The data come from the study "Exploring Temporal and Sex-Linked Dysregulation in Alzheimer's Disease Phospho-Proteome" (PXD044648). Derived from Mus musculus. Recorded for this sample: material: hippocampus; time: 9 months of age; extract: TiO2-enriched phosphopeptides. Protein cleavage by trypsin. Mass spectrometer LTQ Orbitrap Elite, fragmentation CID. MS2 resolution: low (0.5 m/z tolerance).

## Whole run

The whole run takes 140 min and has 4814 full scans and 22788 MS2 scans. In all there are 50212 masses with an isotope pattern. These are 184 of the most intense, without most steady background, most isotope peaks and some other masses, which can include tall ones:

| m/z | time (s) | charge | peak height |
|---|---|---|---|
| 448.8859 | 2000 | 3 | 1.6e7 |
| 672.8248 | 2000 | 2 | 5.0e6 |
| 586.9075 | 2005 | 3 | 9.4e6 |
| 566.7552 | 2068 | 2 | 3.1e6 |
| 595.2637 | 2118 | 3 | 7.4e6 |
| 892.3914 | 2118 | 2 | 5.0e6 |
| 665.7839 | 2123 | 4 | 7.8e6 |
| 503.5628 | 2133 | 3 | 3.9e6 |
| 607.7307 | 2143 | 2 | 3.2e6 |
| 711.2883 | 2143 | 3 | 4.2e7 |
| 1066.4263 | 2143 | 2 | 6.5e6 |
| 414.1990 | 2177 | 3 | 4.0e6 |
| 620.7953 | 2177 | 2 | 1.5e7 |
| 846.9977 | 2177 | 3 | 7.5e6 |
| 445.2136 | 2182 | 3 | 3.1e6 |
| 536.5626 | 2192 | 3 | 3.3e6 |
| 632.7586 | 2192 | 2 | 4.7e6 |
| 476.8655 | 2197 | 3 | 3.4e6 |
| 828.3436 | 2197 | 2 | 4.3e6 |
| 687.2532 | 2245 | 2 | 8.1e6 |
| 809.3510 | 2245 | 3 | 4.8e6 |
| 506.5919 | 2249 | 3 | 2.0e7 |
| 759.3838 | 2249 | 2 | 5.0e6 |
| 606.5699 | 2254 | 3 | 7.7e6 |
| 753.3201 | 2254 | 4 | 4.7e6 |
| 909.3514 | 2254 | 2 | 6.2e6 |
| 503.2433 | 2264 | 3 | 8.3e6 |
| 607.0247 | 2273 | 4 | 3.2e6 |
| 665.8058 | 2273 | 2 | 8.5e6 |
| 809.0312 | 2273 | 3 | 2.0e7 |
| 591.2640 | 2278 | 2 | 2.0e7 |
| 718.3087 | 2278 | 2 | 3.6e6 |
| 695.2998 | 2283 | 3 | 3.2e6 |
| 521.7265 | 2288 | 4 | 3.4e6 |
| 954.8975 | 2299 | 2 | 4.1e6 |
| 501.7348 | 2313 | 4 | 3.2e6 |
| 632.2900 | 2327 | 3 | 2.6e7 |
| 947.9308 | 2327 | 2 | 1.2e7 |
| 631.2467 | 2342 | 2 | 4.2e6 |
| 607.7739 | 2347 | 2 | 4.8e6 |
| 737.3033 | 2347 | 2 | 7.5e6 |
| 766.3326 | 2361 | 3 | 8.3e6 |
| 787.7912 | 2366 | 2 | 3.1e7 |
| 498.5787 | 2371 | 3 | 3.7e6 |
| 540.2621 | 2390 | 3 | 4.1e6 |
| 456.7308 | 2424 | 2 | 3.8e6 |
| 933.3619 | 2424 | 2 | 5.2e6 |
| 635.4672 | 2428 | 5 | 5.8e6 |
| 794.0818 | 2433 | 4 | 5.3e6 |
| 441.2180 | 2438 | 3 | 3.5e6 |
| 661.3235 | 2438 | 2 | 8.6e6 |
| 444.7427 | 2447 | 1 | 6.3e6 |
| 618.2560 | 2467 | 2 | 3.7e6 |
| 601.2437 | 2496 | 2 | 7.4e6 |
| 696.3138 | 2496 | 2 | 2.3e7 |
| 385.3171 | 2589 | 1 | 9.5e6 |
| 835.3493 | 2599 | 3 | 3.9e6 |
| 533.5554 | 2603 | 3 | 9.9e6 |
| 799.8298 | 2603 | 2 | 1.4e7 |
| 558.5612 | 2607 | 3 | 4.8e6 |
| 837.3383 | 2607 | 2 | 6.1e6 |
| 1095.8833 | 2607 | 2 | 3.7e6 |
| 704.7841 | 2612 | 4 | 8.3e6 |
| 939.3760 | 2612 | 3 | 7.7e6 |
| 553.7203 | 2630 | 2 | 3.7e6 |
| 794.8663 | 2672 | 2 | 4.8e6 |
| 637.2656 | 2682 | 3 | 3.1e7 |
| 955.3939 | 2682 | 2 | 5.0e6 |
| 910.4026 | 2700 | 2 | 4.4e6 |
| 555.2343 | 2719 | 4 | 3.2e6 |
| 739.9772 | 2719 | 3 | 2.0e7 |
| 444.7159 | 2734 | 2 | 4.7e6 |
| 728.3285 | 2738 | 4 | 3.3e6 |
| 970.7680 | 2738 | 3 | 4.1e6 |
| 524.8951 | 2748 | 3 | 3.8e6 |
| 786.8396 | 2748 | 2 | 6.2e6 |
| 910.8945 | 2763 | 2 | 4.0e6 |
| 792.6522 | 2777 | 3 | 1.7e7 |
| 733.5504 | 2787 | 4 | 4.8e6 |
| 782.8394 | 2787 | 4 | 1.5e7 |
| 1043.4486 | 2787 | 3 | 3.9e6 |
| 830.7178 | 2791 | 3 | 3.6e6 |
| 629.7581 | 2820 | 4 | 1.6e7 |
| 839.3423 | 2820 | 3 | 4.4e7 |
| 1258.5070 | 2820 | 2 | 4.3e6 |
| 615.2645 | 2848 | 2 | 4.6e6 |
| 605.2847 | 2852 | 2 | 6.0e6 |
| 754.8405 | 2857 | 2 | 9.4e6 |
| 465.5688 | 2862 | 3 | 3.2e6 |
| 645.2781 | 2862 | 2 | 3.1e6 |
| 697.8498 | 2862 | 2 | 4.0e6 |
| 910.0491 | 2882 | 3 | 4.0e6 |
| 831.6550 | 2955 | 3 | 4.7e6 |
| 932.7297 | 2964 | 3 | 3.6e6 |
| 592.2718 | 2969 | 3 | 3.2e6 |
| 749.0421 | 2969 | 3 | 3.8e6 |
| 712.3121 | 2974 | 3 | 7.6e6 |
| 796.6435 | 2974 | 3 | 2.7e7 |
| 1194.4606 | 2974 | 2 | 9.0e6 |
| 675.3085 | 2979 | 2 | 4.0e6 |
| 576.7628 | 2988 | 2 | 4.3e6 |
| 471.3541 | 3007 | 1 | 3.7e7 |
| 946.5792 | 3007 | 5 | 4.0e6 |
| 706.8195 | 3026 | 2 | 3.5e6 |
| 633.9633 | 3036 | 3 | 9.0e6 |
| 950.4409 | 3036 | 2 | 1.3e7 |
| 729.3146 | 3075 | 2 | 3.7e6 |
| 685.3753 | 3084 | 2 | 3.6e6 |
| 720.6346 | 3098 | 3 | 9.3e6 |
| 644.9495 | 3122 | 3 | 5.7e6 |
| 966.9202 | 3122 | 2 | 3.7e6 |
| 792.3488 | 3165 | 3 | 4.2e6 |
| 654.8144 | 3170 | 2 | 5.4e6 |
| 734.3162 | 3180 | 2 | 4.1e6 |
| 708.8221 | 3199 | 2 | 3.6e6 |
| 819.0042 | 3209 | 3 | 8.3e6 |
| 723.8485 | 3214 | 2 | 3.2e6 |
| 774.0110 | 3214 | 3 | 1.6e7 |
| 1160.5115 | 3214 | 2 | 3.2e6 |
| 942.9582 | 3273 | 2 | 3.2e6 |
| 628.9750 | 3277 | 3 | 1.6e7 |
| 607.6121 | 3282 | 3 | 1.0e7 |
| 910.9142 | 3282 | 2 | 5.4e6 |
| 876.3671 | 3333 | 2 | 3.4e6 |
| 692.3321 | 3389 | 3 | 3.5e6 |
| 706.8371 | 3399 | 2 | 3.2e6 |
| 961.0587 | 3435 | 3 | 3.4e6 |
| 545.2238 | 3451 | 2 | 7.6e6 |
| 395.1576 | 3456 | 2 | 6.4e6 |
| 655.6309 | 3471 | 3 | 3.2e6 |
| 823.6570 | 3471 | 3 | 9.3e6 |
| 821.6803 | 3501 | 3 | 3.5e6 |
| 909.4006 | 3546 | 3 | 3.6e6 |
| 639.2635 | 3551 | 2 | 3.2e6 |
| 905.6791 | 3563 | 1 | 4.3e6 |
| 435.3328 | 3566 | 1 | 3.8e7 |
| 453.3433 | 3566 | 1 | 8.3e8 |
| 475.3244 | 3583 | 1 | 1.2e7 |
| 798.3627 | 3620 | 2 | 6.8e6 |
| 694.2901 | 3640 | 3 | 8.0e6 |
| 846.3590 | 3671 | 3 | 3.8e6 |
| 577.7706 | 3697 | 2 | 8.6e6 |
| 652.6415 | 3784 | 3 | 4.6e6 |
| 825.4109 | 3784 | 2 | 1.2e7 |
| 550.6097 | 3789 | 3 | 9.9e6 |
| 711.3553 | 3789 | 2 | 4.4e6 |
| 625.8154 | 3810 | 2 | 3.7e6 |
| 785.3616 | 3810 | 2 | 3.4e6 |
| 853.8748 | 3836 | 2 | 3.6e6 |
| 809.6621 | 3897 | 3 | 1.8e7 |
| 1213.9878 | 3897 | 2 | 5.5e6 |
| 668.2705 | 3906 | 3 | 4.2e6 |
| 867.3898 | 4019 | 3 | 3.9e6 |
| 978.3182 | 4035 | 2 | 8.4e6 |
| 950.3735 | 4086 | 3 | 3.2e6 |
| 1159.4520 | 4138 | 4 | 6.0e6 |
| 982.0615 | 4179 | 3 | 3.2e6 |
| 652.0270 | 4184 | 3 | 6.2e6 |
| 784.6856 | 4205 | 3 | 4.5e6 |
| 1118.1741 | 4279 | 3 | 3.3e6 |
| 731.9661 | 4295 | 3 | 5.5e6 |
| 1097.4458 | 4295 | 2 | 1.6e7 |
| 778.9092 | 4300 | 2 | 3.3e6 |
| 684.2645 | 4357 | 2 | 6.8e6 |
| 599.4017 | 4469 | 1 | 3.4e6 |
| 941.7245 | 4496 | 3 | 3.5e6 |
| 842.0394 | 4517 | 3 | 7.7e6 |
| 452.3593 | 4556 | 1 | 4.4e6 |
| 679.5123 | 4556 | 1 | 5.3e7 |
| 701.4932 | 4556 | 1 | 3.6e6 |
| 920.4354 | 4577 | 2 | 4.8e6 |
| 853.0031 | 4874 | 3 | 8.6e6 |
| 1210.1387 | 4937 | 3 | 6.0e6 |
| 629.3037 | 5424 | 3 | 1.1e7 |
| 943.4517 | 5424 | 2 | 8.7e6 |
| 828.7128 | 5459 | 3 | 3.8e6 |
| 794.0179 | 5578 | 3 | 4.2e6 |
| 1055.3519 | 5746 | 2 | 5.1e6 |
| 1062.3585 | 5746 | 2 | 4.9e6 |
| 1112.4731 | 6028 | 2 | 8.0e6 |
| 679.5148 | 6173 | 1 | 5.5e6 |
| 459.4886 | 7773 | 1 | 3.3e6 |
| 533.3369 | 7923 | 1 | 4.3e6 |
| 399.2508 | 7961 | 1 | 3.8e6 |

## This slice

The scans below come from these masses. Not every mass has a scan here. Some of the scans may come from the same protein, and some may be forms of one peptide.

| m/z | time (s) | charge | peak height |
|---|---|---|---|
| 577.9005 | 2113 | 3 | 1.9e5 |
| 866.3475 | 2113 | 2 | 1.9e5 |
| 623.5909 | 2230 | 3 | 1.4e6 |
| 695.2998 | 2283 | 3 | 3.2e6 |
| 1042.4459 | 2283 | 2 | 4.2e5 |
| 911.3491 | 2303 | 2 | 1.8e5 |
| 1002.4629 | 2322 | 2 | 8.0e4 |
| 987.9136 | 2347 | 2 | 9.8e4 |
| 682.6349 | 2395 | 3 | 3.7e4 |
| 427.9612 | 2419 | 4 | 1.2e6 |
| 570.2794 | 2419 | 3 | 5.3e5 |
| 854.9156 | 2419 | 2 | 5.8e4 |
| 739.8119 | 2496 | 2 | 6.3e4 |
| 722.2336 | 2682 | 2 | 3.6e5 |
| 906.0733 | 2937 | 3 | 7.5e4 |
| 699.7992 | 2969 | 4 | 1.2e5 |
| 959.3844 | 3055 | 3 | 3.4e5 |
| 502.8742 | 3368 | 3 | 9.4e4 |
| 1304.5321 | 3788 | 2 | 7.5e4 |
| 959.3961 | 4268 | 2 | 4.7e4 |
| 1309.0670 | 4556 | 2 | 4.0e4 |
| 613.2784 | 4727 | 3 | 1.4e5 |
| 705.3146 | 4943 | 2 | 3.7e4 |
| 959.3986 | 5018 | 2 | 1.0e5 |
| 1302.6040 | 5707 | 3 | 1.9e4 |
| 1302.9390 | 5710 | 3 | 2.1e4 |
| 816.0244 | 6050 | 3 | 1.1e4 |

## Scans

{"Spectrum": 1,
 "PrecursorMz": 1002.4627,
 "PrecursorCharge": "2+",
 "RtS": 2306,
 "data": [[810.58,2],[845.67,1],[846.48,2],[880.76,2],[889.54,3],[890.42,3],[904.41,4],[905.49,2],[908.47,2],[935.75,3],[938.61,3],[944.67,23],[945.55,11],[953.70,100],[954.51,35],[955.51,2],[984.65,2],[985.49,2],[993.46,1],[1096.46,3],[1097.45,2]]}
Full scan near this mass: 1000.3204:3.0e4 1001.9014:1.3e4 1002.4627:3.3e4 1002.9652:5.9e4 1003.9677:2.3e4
Peak assignments:
precursor-98^2	953.70
b9	1096.46
b9 M+1	1097.45
Hits:
1. SKEEQELHDIHS(+79.97)TRSK (30%)
2. SKEEQELHDIHSTRS(+79.97)K (15%)
3. SKEEQELHDIHST(+79.97)RSK (15%)
4. another sequence or form (40%)
Protein: Neuronal membrane glycoprotein M6-a (Gpm6a, P35802), if the peptide is right

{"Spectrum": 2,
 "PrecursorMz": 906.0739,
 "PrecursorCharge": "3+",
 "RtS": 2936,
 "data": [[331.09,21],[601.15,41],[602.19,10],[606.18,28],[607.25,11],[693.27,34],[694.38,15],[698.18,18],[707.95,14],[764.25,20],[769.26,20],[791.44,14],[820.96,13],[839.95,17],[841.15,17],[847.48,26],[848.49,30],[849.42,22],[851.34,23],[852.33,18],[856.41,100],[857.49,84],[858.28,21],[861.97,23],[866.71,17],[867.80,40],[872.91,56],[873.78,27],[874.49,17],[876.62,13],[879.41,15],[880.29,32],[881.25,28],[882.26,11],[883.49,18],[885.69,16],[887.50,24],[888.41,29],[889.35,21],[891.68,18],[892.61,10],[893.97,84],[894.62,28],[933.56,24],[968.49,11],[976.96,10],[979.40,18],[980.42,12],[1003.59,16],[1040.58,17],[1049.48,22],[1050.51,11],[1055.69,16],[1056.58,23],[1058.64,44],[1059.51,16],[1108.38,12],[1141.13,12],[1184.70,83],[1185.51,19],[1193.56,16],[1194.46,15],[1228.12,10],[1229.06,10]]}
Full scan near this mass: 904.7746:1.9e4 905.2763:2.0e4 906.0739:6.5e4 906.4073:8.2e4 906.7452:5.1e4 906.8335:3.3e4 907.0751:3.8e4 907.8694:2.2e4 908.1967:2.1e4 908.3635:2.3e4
Peak assignments:
y3	331.09
b6	601.15
b6 M+1	602.19
y6	606.18
y6 M+1	607.25
y7	693.27
y7 M+1	694.38
b7	698.18
y8	764.25
b8 or b16^2	769.26
y9	851.34
b9-18	880.29
b20^2	933.56
b21^2	976.96
y11	979.40
y11 M+1	980.42
b22-18^2	1003.59
y23^2	1058.64
y12	1108.38
b26-18^2	1184.70
b26^2	1193.56
b27-18^2	1228.12
Hits:
1. EAAEAEPAEPSSPAAEAEGASASSTSSPK (90%)
Protein: Myristoylated alanine-rich C-kinase substrate (Marcks, P26645)

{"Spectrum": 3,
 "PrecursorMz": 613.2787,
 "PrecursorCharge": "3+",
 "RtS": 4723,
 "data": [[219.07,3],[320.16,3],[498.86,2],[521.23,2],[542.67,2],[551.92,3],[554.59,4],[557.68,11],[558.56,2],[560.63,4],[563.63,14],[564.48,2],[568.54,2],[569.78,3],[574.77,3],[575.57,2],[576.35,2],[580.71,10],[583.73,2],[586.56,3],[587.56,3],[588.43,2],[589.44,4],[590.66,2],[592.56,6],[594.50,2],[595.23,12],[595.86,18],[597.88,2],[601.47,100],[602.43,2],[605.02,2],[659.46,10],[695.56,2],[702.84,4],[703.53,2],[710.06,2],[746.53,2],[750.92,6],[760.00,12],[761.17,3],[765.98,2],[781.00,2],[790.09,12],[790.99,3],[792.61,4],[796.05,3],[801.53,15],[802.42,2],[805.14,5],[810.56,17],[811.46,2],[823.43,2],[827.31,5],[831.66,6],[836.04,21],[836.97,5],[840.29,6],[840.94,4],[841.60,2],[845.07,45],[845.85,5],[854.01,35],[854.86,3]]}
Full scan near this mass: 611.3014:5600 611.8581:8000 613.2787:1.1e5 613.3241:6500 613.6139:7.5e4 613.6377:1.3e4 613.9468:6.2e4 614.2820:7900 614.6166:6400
Peak assignments:
y2	219.07
y3	320.16
b6	521.23
precursor-98^3	580.71
b12^2	595.23
y12^2	659.46
y13^2	702.84
y14^2	746.53
b15^2	760.00
y15^2	790.09
b16-18^2	801.53
b17-98^2	805.14
b16^2	810.56
b17-18^2	845.07
b17^2	854.01
Hits:
1. SATSSSPGS(+79.97)PLHSLETSL (65%)
2. SATSSSPGS(+79.97)PIHSLETSL (25%)
Protein: Plasma membrane calcium-transporting ATPase 1 (Atp2b1, G5E829) (or a close relative)

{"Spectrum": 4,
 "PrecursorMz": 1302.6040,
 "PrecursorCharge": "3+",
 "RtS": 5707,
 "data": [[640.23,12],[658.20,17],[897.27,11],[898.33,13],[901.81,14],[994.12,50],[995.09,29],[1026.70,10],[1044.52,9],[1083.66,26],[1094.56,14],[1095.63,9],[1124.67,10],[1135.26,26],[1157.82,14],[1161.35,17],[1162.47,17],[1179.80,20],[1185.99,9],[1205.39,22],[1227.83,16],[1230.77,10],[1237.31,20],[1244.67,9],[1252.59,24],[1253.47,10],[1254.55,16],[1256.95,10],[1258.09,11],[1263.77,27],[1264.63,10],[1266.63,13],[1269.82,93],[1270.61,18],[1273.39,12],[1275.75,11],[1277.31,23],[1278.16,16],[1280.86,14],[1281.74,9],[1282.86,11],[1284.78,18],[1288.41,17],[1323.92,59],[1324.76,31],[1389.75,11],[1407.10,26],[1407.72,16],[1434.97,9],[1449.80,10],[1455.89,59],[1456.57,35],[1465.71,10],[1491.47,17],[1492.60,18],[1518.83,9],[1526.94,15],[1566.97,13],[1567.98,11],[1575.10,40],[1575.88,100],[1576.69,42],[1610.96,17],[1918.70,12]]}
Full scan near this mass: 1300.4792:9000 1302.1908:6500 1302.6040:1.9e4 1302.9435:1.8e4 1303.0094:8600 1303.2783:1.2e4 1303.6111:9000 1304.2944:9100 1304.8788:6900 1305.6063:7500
Peak assignments:
b7-98	658.20
b10-98	897.27
y18^2	994.12
y9	1094.56
y9 M+1	1095.63
b12-18	1161.35
y23^2	1266.63
precursor-98^3	1269.82
y36^3	1273.39
y26^2 or y27-98^2	1407.10
y27^2	1455.89
y28^2	1491.47
y29^2	1526.94
y30^2	1575.10
y31^2	1610.96
b19	1918.70
Hits:
1. SDS(+79.97)DEAAPAAPSPPPS(+79.97)PLAPSPSTNPLVDVELESFKK picked at isotope +1 (45%)
2. S(+79.97)DSDEAAPAAPSPPPS(+79.97)PLAPSPSTNPLVDVELESFKK picked at isotope +1 (30%)
3. another sequence or form (25%)
Protein: Mitogen-activated protein kinase kinase kinase 10 (Map3k10, Q66L42), if the peptide is right

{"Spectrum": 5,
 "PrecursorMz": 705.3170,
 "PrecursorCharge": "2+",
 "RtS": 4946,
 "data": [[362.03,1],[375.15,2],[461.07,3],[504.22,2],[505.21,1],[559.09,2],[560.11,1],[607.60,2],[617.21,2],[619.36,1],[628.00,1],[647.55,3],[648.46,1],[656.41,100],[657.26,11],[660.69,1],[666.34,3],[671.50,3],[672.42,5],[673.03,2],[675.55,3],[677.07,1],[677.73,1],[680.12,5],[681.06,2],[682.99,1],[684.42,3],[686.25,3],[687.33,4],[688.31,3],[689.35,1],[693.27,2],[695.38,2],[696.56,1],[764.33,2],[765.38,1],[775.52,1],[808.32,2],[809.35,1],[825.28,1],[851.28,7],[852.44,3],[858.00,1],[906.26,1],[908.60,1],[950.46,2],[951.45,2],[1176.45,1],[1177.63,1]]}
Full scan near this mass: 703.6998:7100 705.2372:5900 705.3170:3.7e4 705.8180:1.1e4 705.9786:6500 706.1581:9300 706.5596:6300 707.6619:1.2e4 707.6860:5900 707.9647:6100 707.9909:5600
Peak assignments:
b3-98	362.03
b4-98	461.07
y4	504.22
y4 M+1	505.21
b4	559.09
precursor-98^2	656.41
b7-98	808.32
b7-98 M+1	809.35
y7	851.28
y7 M+1	852.44
Hits:
1. YS(+79.97)EVSFLELDK (99%)
Protein: Nuclear receptor-binding protein 2 (Nrbp2, Q91V36)

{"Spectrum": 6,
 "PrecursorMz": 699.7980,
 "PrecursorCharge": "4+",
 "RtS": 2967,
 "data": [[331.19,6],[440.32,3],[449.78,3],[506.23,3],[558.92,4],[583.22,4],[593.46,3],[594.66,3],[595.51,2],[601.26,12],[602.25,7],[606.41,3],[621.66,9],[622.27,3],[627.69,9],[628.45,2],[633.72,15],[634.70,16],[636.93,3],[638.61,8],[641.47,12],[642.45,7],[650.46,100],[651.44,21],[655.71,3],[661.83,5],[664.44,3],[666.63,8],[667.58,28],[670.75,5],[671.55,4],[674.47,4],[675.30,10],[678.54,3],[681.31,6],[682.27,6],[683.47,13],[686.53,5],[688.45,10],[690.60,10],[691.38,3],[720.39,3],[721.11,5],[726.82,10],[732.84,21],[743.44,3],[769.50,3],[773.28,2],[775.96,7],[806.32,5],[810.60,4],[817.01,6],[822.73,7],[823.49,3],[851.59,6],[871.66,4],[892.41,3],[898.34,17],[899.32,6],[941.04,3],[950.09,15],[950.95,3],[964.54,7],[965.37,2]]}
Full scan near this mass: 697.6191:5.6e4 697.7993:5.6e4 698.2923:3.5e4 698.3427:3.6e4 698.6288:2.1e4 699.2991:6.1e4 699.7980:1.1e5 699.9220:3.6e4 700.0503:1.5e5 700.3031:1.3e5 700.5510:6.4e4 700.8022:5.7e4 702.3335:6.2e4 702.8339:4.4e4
Peak assignments:
y3	331.19
b6	601.26
y6	606.41
y7	773.28
b9	898.34
b9 M+1	899.32
y20^2	950.09
Hits:
1. EAAEAEPAEPSSPAAEAEGASAS(+79.97)STSSPK (20%)
2. EAAEAEPAEPSSPAAEAEGASASS(+79.97)TSSPK (15%)
3. EAAEAEPAEPSSPAAEAEGASASSTS(+79.97)SPK (15%)
4. EAAEAEPAEPSSPAAEAEGASASSTSS(+79.97)PK (15%)
5. another sequence or form (35%)
Protein: Myristoylated alanine-rich C-kinase substrate (Marcks, P26645), if the peptide is right

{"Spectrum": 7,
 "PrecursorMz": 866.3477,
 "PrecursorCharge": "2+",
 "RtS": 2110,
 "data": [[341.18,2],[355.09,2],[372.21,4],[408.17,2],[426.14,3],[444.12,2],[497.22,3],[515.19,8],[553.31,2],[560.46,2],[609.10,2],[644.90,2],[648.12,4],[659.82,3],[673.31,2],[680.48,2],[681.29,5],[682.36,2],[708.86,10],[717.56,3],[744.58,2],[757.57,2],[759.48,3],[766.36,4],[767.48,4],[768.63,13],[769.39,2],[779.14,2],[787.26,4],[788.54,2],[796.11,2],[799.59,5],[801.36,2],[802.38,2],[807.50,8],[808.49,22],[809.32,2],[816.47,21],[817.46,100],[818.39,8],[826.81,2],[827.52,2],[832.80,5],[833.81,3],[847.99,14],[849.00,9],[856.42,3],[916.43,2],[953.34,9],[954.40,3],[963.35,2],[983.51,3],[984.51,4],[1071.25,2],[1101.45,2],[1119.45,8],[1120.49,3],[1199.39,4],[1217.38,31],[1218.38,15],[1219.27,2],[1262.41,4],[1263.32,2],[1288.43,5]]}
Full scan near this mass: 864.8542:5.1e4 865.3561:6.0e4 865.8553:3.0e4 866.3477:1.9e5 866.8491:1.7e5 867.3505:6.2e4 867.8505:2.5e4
Peak assignments:
b4-18	355.09
y3	372.21
b5-18	426.14
b5	444.12
b6-18	497.22
b6	515.19
y13-98^2	659.82
b8-98	681.29
y13^2	708.86
y14^2	766.36
b8	779.14
precursor-98^2	817.46
y7	856.42
y8	953.34
y8 M+1	954.40
b10	963.35
y10-98	1119.45
y10-18	1199.39
y10	1217.38
y10 M+1	1218.38
b13-98	1262.41
b13-98 M+1	1263.32
y11	1288.43
Hits:
1. AEDGAAPS(+79.97)PSSET(+79.97)PKK (95%)
Protein: Myristoylated alanine-rich C-kinase substrate (Marcks, P26645)

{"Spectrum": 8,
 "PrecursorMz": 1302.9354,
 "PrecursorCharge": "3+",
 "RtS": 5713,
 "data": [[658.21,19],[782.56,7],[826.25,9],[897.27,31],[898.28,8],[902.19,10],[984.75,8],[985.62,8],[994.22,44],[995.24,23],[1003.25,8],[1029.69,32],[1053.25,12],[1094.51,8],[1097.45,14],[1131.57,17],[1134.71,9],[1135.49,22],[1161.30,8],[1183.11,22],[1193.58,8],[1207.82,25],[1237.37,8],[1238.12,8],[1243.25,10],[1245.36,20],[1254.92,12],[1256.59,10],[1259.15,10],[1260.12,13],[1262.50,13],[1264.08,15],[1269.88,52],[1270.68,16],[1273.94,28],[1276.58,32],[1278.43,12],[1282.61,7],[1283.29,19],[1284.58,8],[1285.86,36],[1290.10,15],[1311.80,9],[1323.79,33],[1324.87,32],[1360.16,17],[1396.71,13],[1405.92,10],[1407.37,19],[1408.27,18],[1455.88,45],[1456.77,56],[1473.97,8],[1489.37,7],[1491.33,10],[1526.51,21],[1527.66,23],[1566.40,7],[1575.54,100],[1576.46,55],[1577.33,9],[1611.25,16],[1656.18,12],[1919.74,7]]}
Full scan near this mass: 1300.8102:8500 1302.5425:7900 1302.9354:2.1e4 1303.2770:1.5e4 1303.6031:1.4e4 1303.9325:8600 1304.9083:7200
Peak assignments:
b7-98	658.21
b9-98	826.25
b10-98	897.27
b10-98 M+1	898.28
y16^2	902.19
y18^2	994.22
b21-98^2	1003.25
y19^2	1029.69
y9	1094.51
y21^2	1134.71
b12-98	1161.30
y10	1193.58
precursor-98^3	1269.88
y25^2	1323.79
b28^2	1405.92
y26^2	1407.37
y27^2	1455.88
y28^2	1491.33
y30-98^2 or y29^2	1526.51
y30-18^2	1566.40
y30^2	1575.54
y31^2	1611.25
Hits:
1. SDS(+79.97)DEAAPAAPS(+79.97)PPPSPLAPSPSTNPLVDVELESFKK picked at isotope +2 (25%)
2. SDS(+79.97)DEAAPAAPSPPPS(+79.97)PLAPSPSTNPLVDVELESFKK picked at isotope +2 (25%)
3. S(+79.97)DSDEAAPAAPS(+79.97)PPPSPLAPSPSTNPLVDVELESFKK picked at isotope +2 (20%)
4. S(+79.97)DSDEAAPAAPSPPPS(+79.97)PLAPSPSTNPLVDVELESFKK picked at isotope +2 (15%)
Protein: Mitogen-activated protein kinase kinase kinase 10 (Map3k10, Q66L42)

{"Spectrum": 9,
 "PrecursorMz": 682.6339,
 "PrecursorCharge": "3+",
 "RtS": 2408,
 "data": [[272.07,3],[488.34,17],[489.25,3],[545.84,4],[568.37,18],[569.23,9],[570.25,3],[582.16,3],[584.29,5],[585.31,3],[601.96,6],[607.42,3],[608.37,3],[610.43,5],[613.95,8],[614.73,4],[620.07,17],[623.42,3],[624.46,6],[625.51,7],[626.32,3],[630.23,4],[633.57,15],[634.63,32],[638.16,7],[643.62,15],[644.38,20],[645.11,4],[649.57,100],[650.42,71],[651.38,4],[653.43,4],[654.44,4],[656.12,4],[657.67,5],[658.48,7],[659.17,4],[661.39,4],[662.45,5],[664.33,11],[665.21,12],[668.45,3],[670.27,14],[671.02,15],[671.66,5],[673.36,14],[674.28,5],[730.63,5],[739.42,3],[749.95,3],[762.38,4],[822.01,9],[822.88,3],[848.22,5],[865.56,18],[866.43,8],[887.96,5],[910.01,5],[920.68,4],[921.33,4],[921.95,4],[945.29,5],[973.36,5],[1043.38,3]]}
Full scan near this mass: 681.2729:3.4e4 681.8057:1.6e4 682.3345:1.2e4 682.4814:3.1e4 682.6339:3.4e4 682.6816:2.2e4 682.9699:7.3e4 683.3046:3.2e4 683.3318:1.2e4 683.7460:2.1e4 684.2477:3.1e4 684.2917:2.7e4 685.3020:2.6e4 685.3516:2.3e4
Peak assignments:
y2	272.07
y9^2	488.34
b12-98^2	584.29
y11^2	607.42
y17^3	620.07
b12^2	633.57
precursor-98^3	649.57
b14^2	739.42
y13^2	749.95
y15^2	822.01
y16^2	865.56
b10-98	973.36
Hits:
1. STQSGSERAS(+79.97)PPPDAPEPR (95%)
Protein: Mitogen-activated protein kinase 4 (Mapk4, Q6P5G0)

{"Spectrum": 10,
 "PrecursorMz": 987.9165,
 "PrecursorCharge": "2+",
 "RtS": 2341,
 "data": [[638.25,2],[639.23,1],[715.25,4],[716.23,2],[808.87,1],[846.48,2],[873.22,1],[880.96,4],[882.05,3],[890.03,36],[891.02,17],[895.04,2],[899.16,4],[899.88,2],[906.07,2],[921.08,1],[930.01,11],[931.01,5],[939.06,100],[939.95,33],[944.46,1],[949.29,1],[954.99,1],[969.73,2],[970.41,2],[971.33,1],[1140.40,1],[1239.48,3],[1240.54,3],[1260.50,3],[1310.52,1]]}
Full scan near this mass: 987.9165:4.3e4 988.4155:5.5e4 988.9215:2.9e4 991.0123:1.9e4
Peak assignments:
y6-98	638.25
y6-98 M+1	639.23
b7	715.25
b7 M+1	716.23
precursor-98^2	939.06
b13	1239.48
y12	1260.50
Hits:
1. GEATAERPGEAAVASS(+79.97)PS(+79.97)K (40%)
2. GEATAERPGEAAVAS(+79.97)S(+79.97)PSK (40%)
3. GEATAERPGEAAVAS(+79.97)SPS(+79.97)K (10%)
Protein: Myristoylated alanine-rich C-kinase substrate (Marcks, P26645)

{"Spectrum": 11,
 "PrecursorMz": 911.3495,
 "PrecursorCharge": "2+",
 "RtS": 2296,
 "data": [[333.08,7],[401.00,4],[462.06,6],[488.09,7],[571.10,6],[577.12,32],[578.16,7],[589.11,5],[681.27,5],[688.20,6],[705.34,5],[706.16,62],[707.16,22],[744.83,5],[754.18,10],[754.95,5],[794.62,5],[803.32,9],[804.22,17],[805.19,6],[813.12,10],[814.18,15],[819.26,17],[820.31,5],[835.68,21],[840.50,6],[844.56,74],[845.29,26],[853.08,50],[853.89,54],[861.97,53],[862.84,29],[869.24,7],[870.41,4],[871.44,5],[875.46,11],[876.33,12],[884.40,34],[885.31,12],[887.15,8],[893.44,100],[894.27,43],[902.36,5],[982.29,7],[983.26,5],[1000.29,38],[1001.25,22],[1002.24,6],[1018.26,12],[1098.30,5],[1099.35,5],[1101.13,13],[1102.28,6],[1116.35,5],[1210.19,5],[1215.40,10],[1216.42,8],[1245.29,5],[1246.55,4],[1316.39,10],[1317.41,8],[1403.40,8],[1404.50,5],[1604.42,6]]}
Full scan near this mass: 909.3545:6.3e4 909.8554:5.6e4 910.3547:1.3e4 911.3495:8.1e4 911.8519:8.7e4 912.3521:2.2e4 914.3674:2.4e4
Peak assignments:
y3	333.08
b4-18	401.00
y4	462.06
b5-18	488.09
y5	577.12
y5 M+1	578.16
b6-18	589.11
y6-18	688.20
y6	706.16
y6 M+1	707.16
y14-98^2	754.18
y14^2	803.32
b8-18	804.22
y7	819.26
y7 M+1	820.31
precursor-98^2	861.97
y8-98	902.36
y8-18	982.29
y8	1000.29
y8 M+1	1001.25
b10-98	1018.26
b10-18	1098.30
b10	1116.35
y10	1215.40
y10 M+1	1216.42
b11	1245.29
y11	1316.39
y11 M+1	1317.41
y12	1403.40
y12 M+1	1404.50
b14	1604.42
Hits:
1. ESSDSTNTT(+79.97)IEDEDAK (90%)
2. ESSDSTNT(+79.97)TIEDEDAK (5%)
Protein: Calcium/calmodulin-dependent protein kinase type II subunit beta (Camk2b, P28652)

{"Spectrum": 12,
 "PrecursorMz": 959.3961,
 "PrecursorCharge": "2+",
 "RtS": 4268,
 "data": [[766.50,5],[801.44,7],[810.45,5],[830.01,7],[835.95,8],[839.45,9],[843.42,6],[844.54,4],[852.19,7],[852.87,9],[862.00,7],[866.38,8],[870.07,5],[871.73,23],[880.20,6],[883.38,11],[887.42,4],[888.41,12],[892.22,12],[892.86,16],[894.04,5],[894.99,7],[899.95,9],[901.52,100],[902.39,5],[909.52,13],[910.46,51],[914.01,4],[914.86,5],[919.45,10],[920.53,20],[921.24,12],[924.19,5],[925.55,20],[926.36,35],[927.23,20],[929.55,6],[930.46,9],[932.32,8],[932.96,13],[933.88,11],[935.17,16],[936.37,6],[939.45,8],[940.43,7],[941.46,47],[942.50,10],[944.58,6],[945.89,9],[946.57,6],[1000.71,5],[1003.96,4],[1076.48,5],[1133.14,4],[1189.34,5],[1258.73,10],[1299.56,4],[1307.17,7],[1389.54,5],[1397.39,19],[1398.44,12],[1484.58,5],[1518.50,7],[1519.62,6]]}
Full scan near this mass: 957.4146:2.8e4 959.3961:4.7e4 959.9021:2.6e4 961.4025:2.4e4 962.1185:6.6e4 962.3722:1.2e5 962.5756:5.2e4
Peak assignments:
y7	866.38
precursor-98^2	910.46
b10-18	921.24
b10	939.45
y9	1076.48
b12	1189.34
y12-98	1299.56
b14	1389.54
y12	1397.39
y12 M+1	1398.44
y13	1484.58
b15	1518.50
b15 M+1	1519.62
Hits:
1. SATSSSPGS(+79.97)PLHSLET(+79.97)SL (35%)
2. SATSSSPGS(+79.97)PIHSLETS(+79.97)L (35%)
3. SATSSSPGS(+79.97)PIHSLET(+79.97)SL (15%)
4. another sequence or form (15%)
Protein: Plasma membrane calcium-transporting ATPase 1 (Atp2b1, G5E829) (or a close relative)

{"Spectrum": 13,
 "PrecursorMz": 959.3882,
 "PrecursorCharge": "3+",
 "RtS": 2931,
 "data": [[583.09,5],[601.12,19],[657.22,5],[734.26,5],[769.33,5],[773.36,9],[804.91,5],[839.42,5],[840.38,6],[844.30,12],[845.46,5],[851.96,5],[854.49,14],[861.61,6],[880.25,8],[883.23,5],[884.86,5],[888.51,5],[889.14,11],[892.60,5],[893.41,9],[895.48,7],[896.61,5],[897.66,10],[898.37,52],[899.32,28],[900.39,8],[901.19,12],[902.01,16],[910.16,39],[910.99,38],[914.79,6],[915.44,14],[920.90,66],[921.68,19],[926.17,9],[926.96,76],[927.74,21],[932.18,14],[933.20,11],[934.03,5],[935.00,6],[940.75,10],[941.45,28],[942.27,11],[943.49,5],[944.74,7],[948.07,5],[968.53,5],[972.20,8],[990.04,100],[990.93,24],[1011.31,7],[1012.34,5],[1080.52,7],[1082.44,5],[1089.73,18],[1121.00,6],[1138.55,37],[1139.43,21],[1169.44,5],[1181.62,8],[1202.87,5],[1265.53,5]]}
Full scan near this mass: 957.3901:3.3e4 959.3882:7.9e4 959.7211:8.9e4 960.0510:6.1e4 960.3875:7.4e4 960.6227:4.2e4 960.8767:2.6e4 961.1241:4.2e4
Peak assignments:
b6	601.12
y7	773.36
y8	844.30
y8 M+1	845.46
y17^2	854.49
y19-98^2	892.60
y18^2 or b19^2	897.66
precursor-98^3	926.96
y19^2	941.45
y20^2	990.04
y9	1011.31
y9 M+1	1012.34
y23-98^2 or y22^2	1089.73
y23^2	1138.55
b12	1169.44
y24^2	1202.87
Hits:
1. EAAEAEPAEPSSPAAEAEGAS(+79.97)ASSTSS(+79.97)PK (35%)
2. EAAEAEPAEPSSPAAEAEGAS(+79.97)ASSTS(+79.97)SPK (10%)
3. EAAEAEPAEPSSPAAEAEGAS(+79.97)ASS(+79.97)TSSPK (5%)
4. EAAEAEPAEPSSPAAEAEGASAS(+79.97)STSS(+79.97)PK (5%)
5. another sequence or form (45%)
Protein: Myristoylated alanine-rich C-kinase substrate (Marcks, P26645), if the peptide is right

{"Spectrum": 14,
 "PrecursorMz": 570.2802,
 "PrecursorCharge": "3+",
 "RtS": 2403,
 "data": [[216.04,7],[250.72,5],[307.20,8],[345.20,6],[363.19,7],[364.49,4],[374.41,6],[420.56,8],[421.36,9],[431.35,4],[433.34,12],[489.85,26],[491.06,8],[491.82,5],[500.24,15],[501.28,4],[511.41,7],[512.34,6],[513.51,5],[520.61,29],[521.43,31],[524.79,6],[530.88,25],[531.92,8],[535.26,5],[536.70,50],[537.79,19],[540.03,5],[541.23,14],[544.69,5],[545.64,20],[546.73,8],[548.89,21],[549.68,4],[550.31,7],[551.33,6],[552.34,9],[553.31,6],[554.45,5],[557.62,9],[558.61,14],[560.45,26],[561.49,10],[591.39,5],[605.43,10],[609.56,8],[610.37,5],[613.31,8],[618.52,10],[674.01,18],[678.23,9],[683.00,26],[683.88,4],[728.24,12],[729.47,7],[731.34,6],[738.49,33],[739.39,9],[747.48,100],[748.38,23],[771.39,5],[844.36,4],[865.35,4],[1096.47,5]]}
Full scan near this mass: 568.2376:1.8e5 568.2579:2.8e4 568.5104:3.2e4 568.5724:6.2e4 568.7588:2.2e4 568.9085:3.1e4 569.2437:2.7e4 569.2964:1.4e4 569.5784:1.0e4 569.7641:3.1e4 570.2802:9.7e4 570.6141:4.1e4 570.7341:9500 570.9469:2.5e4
Peak assignments:
b2	216.04
y4^2	250.72
y5^2	307.20
y3	363.19
y7^2	433.34
y8^2	489.85
y4	500.24
y4 M+1	501.28
b9^2	548.89
b10^2	605.43
y5	613.31
y10^2	618.52
b11^2 or y11-18^2	674.01
y11^2	683.00
y6	728.24
b6	731.34
y12-18^2	738.49
y12^2	747.48
b7	844.36
y7	865.35
b9	1096.47
Hits:
1. SKEEQELHDIHSTR (99%)
Protein: Neuronal membrane glycoprotein M6-a (Gpm6a, P35802)

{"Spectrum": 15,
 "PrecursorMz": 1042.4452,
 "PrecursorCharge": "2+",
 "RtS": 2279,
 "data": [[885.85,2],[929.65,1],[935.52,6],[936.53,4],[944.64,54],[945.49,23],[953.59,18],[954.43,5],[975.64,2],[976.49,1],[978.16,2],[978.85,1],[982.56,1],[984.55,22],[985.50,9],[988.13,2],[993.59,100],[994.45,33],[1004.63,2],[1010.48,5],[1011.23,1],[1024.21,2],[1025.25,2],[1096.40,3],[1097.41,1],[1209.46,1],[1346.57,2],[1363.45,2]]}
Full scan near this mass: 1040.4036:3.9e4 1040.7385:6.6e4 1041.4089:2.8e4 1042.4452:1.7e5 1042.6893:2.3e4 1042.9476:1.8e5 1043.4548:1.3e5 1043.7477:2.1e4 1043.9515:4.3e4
Peak assignments:
precursor-98^2	993.59
b9	1096.40
b9 M+1	1097.41
Hits:
1. SKEEQELHDIHS(+79.97)T(+79.97)RSK (45%)
2. SKEEQELHDIHS(+79.97)TRS(+79.97)K (30%)
3. SKEEQELHDIHST(+79.97)RS(+79.97)K (10%)
4. another sequence or form (15%)
Protein: Neuronal membrane glycoprotein M6-a (Gpm6a, P35802)

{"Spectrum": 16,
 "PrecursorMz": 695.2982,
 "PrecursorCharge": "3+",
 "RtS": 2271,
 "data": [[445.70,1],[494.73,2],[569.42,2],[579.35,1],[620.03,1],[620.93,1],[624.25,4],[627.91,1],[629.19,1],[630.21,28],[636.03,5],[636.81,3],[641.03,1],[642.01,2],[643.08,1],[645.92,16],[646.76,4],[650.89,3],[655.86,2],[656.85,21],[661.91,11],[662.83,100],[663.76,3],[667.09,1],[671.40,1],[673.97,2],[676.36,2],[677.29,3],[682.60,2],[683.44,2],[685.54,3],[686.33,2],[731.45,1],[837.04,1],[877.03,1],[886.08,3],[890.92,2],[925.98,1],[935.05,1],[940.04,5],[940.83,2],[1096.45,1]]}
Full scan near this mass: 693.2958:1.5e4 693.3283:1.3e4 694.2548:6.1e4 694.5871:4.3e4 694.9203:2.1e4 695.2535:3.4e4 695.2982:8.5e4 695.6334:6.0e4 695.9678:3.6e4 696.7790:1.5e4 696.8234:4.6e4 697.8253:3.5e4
Peak assignments:
precursor-98^3	662.83
y10^2	677.29
y14-98^2	886.08
Hits:
1. SKEEQELHDIHS(+79.97)T(+79.97)RSK (55%)
2. SKEEQELHDIHS(+79.97)TRS(+79.97)K (25%)
3. SKEEQELHDIHST(+79.97)RS(+79.97)K (10%)
Protein: Neuronal membrane glycoprotein M6-a (Gpm6a, P35802)

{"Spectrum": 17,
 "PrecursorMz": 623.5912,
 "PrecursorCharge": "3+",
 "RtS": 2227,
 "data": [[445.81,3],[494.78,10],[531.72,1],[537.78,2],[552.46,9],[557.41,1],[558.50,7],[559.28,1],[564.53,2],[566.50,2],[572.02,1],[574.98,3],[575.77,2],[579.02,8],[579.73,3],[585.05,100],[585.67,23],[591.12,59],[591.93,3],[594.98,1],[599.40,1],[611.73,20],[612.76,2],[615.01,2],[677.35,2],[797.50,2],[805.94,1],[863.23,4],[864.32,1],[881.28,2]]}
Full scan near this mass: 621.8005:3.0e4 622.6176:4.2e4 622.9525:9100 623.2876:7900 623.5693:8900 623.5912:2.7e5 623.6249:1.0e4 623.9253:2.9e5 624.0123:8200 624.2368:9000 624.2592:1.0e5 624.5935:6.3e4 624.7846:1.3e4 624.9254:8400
Peak assignments:
y7-98^2	445.81
y7^2	494.78
y8^2	552.46
precursor-98^3	591.12
y9-18^2	611.73
Hits:
1. EEQELHDIHS(+79.97)TRS(+79.97)K (45%)
2. EEQELHDIHST(+79.97)RS(+79.97)K (25%)
3. EEQELHDIHS(+79.97)T(+79.97)RSK (20%)
Protein: Neuronal membrane glycoprotein M6-a (Gpm6a, P35802)

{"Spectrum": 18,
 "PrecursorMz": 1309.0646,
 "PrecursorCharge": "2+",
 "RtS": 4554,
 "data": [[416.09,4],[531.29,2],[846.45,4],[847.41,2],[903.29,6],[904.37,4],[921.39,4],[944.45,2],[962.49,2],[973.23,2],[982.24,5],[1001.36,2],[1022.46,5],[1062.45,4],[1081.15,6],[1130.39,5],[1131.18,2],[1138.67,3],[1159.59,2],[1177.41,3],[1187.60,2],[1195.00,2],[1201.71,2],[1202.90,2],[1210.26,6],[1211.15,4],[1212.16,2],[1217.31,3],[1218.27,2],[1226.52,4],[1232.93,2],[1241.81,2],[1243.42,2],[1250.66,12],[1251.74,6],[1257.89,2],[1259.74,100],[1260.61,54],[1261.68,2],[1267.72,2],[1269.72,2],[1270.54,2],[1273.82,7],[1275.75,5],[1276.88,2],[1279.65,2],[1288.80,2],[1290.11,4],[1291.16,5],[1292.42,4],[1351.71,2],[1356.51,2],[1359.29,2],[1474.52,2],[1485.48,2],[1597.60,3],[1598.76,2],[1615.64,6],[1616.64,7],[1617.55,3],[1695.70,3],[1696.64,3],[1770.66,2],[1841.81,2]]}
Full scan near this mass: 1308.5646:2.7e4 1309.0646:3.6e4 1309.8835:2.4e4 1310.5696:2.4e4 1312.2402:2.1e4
Peak assignments:
y4	416.09
y5	531.29
y8	846.45
y8 M+1	847.41
b8-18	903.29
b8-18 M+1	904.37
b8	921.39
y20-98^2	1081.15
y21-98^2	1138.67
y11-98	1159.59
b11-18	1226.52
precursor-98^2	1259.74
b13	1474.52
y15-98	1597.60
y15-98 M+1	1598.76
y15	1695.70
y15 M+1	1696.64
b15	1770.66
b16	1841.81
Hits:
1. IEDSEPHIPLIDDT(+79.97)DAEDDAPTK picked at isotope +1 (60%)
2. IEDS(+79.97)EPHIPLIDDTDAEDDAPTK picked at isotope +1 (40%)
Protein: Plasma membrane calcium-transporting ATPase 1 (Atp2b1, G5E829)

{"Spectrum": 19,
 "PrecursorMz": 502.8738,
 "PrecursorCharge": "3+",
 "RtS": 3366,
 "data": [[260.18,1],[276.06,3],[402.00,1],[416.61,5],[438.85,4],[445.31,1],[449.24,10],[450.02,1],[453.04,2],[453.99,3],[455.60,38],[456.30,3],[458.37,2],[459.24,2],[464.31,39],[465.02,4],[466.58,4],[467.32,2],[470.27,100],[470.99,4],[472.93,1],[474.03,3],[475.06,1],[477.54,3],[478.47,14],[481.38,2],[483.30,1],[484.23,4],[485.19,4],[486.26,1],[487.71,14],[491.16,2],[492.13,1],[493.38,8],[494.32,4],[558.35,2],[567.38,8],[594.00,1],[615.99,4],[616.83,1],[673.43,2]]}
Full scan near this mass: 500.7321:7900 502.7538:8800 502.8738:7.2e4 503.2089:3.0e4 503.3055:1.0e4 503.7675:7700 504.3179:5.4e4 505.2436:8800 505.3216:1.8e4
Peak assignments:
y2	276.06
b7^2	438.85
precursor-98^3	470.27
b10-98^2	567.38
b11-98^2	615.99
Hits:
1. YPDHLHISTS(+79.97)PC(+57.02) (40%)
2. YPDHLHIS(+79.97)TSPC(+57.02) (10%)
3. YPDHLHIST(+79.97)SPC(+57.02) (5%)
4. another sequence or form (45%)
Protein: Voltage-dependent calcium channel gamma-7 subunit (Cacng7, P62956), if the peptide is right

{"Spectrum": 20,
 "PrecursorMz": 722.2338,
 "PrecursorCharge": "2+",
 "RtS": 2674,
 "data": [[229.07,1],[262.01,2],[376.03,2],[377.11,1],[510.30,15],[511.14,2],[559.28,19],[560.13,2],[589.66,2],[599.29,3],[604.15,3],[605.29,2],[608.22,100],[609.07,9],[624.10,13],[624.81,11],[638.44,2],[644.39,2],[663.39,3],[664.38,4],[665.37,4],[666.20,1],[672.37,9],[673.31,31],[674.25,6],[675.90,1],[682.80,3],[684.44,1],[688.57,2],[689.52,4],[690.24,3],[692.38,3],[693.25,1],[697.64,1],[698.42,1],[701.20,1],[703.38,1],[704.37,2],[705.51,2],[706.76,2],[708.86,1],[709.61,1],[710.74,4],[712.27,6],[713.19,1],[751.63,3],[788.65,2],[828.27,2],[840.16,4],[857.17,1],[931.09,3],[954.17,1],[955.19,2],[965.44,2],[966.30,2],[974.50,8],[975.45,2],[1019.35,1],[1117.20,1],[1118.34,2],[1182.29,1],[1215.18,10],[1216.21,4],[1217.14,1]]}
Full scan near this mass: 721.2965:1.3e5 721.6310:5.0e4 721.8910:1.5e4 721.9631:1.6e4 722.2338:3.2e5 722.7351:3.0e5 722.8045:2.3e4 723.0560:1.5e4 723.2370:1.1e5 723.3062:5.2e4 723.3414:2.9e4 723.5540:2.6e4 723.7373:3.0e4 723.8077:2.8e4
Peak assignments:
y2	262.01
y9-98^2	559.28
b5	604.15
y9^2	608.22
y7-98	857.17
y7	955.19
y9	1215.18
y9 M+1	1216.21
Hits:
1. LDPYDS(+79.97)S(+79.97)EDDK (95%)
Protein: Septin-4 (Septin4, P28661)

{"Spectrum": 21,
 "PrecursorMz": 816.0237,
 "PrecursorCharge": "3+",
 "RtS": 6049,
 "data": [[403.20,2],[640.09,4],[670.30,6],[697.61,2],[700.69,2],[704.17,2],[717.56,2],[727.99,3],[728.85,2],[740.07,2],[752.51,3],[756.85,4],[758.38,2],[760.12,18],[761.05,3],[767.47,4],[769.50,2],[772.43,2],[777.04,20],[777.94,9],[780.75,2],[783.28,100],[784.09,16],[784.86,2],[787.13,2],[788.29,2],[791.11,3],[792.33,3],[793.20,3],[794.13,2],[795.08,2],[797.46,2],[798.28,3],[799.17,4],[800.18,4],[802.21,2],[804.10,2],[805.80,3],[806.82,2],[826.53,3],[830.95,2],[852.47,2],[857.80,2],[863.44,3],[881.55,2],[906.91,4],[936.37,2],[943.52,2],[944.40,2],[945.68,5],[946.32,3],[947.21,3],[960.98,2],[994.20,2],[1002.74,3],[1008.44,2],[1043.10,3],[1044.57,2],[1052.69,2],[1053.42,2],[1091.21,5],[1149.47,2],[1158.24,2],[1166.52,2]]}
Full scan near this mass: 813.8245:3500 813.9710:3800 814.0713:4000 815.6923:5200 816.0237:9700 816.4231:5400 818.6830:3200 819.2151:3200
Peak assignments: none
Hits: no peptide assigned

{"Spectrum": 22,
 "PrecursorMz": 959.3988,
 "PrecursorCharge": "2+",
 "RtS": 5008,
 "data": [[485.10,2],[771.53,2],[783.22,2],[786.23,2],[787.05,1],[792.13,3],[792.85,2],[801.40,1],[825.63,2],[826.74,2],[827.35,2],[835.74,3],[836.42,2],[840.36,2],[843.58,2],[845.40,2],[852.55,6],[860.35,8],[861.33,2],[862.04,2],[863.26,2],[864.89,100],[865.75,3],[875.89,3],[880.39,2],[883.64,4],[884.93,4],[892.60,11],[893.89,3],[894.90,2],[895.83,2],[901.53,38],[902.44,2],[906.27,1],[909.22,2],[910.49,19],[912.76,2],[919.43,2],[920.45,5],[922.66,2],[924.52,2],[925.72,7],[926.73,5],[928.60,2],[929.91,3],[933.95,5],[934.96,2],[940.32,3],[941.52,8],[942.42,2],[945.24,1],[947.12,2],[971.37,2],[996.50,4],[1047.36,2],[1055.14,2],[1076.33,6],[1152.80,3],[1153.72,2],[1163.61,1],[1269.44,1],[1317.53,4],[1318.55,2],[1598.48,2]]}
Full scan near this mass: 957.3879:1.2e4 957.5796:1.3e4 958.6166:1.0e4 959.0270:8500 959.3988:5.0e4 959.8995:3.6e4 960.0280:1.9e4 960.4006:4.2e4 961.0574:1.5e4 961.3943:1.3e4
Peak assignments:
y17^2	875.89
precursor-98^2	910.49
y9	996.50
y12	1317.53
y12 M+1	1318.55
Hits:
1. S(+79.97)ATSSSPGS(+79.97)PLHSLETSL (45%)
2. S(+79.97)ATSSSPGS(+79.97)PIHSLETSL (20%)
3. SATS(+79.97)SSPGS(+79.97)PIHSLETSL (10%)
4. SATSSS(+79.97)PGS(+79.97)PIHSLETSL (5%)
5. another sequence or form (20%)
Protein: Plasma membrane calcium-transporting ATPase 1 (Atp2b1, G5E829) (or a close relative), if the peptide is right

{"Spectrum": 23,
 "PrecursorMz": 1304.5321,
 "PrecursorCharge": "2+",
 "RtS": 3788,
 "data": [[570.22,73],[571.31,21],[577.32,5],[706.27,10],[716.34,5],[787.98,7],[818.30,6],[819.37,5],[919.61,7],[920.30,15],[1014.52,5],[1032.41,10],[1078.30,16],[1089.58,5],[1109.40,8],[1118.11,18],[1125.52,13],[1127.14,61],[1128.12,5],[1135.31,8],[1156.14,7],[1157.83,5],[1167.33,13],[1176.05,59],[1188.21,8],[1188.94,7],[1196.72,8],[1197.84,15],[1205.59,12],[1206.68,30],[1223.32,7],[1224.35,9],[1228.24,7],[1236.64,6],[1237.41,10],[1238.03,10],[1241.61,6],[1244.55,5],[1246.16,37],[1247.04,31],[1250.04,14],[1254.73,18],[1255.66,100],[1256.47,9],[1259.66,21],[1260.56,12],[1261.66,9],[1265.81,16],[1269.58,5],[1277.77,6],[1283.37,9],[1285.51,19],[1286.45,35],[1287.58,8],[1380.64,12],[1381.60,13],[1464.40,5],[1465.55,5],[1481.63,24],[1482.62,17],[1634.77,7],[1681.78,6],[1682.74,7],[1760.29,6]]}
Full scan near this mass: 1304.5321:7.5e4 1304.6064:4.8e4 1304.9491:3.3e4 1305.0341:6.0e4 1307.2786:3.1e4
Peak assignments:
y5	577.32
y6	706.27
b9-18	818.30
y8	920.30
y21-98^2	1127.14
y10	1135.31
y21^2	1176.05
b12	1205.59
y11	1236.64
precursor-98^2	1255.66
Hits:
1. GSLPPAALES(+79.97)SDS(+79.97)TNTTIEDEDAK (20%)
2. GSLPPAALES(+79.97)S(+79.97)DSTNTTIEDEDAK (20%)
3. GSLPPAALESS(+79.97)DS(+79.97)TNTTIEDEDAK (10%)
4. GSLPPAALESSDS(+79.97)T(+79.97)NTTIEDEDAK (10%)
5. another sequence or form (40%)
Protein: a variant or close relative of Calcium/calmodulin-dependent protein kinase type II subunit beta (Camk2b, P28652), if the peptide is right

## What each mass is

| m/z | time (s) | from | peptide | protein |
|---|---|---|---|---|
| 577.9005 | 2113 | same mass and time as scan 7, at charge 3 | AEDGAAPS(+79.97)PSSET(+79.97)PKK | Marcks |
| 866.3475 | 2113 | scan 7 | AEDGAAPS(+79.97)PSSET(+79.97)PKK | Marcks |
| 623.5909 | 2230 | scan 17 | EEQELHDIHS(+79.97)TRS(+79.97)K (site uncertain) | Gpm6a |
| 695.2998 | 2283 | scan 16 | SKEEQELHDIHS(+79.97)T(+79.97)RSK (site uncertain) | Gpm6a |
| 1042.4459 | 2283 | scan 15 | SKEEQELHDIHS(+79.97)T(+79.97)RSK (site uncertain) | Gpm6a |
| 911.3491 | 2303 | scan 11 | ESSDSTNTT(+79.97)IEDEDAK (site uncertain) | Camk2b |
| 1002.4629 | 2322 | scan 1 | SKEEQELHDIHS(+79.97)TRSK (only a guess) | Gpm6a, if the peptide is right |
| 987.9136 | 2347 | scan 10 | GEATAERPGEAAVASS(+79.97)PS(+79.97)K (site uncertain) | Marcks |
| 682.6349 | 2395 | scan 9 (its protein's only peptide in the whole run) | STQSGSERAS(+79.97)PPPDAPEPR | Mapk4 (rests on one peptide) |
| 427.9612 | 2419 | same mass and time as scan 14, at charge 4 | SKEEQELHDIHSTR | Gpm6a |
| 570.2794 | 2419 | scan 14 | SKEEQELHDIHSTR | Gpm6a |
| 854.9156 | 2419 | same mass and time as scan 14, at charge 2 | SKEEQELHDIHSTR | Gpm6a |
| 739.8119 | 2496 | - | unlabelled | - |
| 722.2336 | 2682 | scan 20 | LDPYDS(+79.97)S(+79.97)EDDK | Septin4 |
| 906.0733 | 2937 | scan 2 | EAAEAEPAEPSSPAAEAEGASASSTSSPK | Marcks |
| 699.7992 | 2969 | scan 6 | EAAEAEPAEPSSPAAEAEGASAS(+79.97)STSSPK (only a guess) | Marcks, if the peptide is right |
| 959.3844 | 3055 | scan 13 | EAAEAEPAEPSSPAAEAEGAS(+79.97)ASSTSS(+79.97)PK (only a guess) | Marcks, if the peptide is right |
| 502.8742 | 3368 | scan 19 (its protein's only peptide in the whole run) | YPDHLHISTS(+79.97)PC(+57.02) (only a guess) | Cacng7, if the peptide is right (rests on one peptide) |
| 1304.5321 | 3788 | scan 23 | GSLPPAALES(+79.97)SDS(+79.97)TNTTIEDEDAK (only a guess) | a variant or close relative of Camk2b, if the peptide is right |
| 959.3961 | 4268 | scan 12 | SATSSSPGS(+79.97)PLHSLET(+79.97)SL (site uncertain) | Atp2b1 (or a close relative) |
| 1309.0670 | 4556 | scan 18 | IEDSEPHIPLIDDT(+79.97)DAEDDAPTK picked at isotope +1 (site uncertain) | Atp2b1 |
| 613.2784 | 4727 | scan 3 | SATSSSPGS(+79.97)PLHSLETSL (I or L uncertain) | Atp2b1 (or a close relative) |
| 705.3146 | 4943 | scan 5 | YS(+79.97)EVSFLELDK | Nrbp2 |
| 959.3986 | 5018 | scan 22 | S(+79.97)ATSSSPGS(+79.97)PLHSLETSL (only a guess) | Atp2b1 (or a close relative), if the peptide is right |
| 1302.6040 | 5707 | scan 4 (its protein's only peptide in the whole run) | SDS(+79.97)DEAAPAAPSPPPS(+79.97)PLAPSPSTNPLVDVELESFKK picked at isotope +1 (only a guess) | Map3k10, if the peptide is right (rests on one peptide) |
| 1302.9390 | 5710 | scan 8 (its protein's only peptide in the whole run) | SDS(+79.97)DEAAPAAPS(+79.97)PPPSPLAPSPSTNPLVDVELESFKK picked at isotope +2 (site uncertain) | Map3k10 (rests on one peptide) |
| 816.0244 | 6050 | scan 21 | unlabelled | - |

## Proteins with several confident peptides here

- Scans 2, 7 and 10: 3 peptides of Myristoylated alanine-rich C-kinase substrate (Marcks, P26645). These scans cover residues 12-30 and 102-146 of its 309 residues. Scans 6 and 13 may belong here too.
- Scans 3, 12 and 18: 2 peptides of Plasma membrane calcium-transporting ATPase 1 (Atp2b1, G5E829). These scans cover residues 1152-1174 and 1203-1220 of its 1220 residues. 1 of the peptides could also come from a close relative. Scan 22 may belong here too.
- Scans 14, 15, 16 and 17: 3 peptides of Neuronal membrane glycoprotein M6-a (Gpm6a, P35802). These scans cover residues 256-271 of its 278 residues. Scan 1 may belong here too.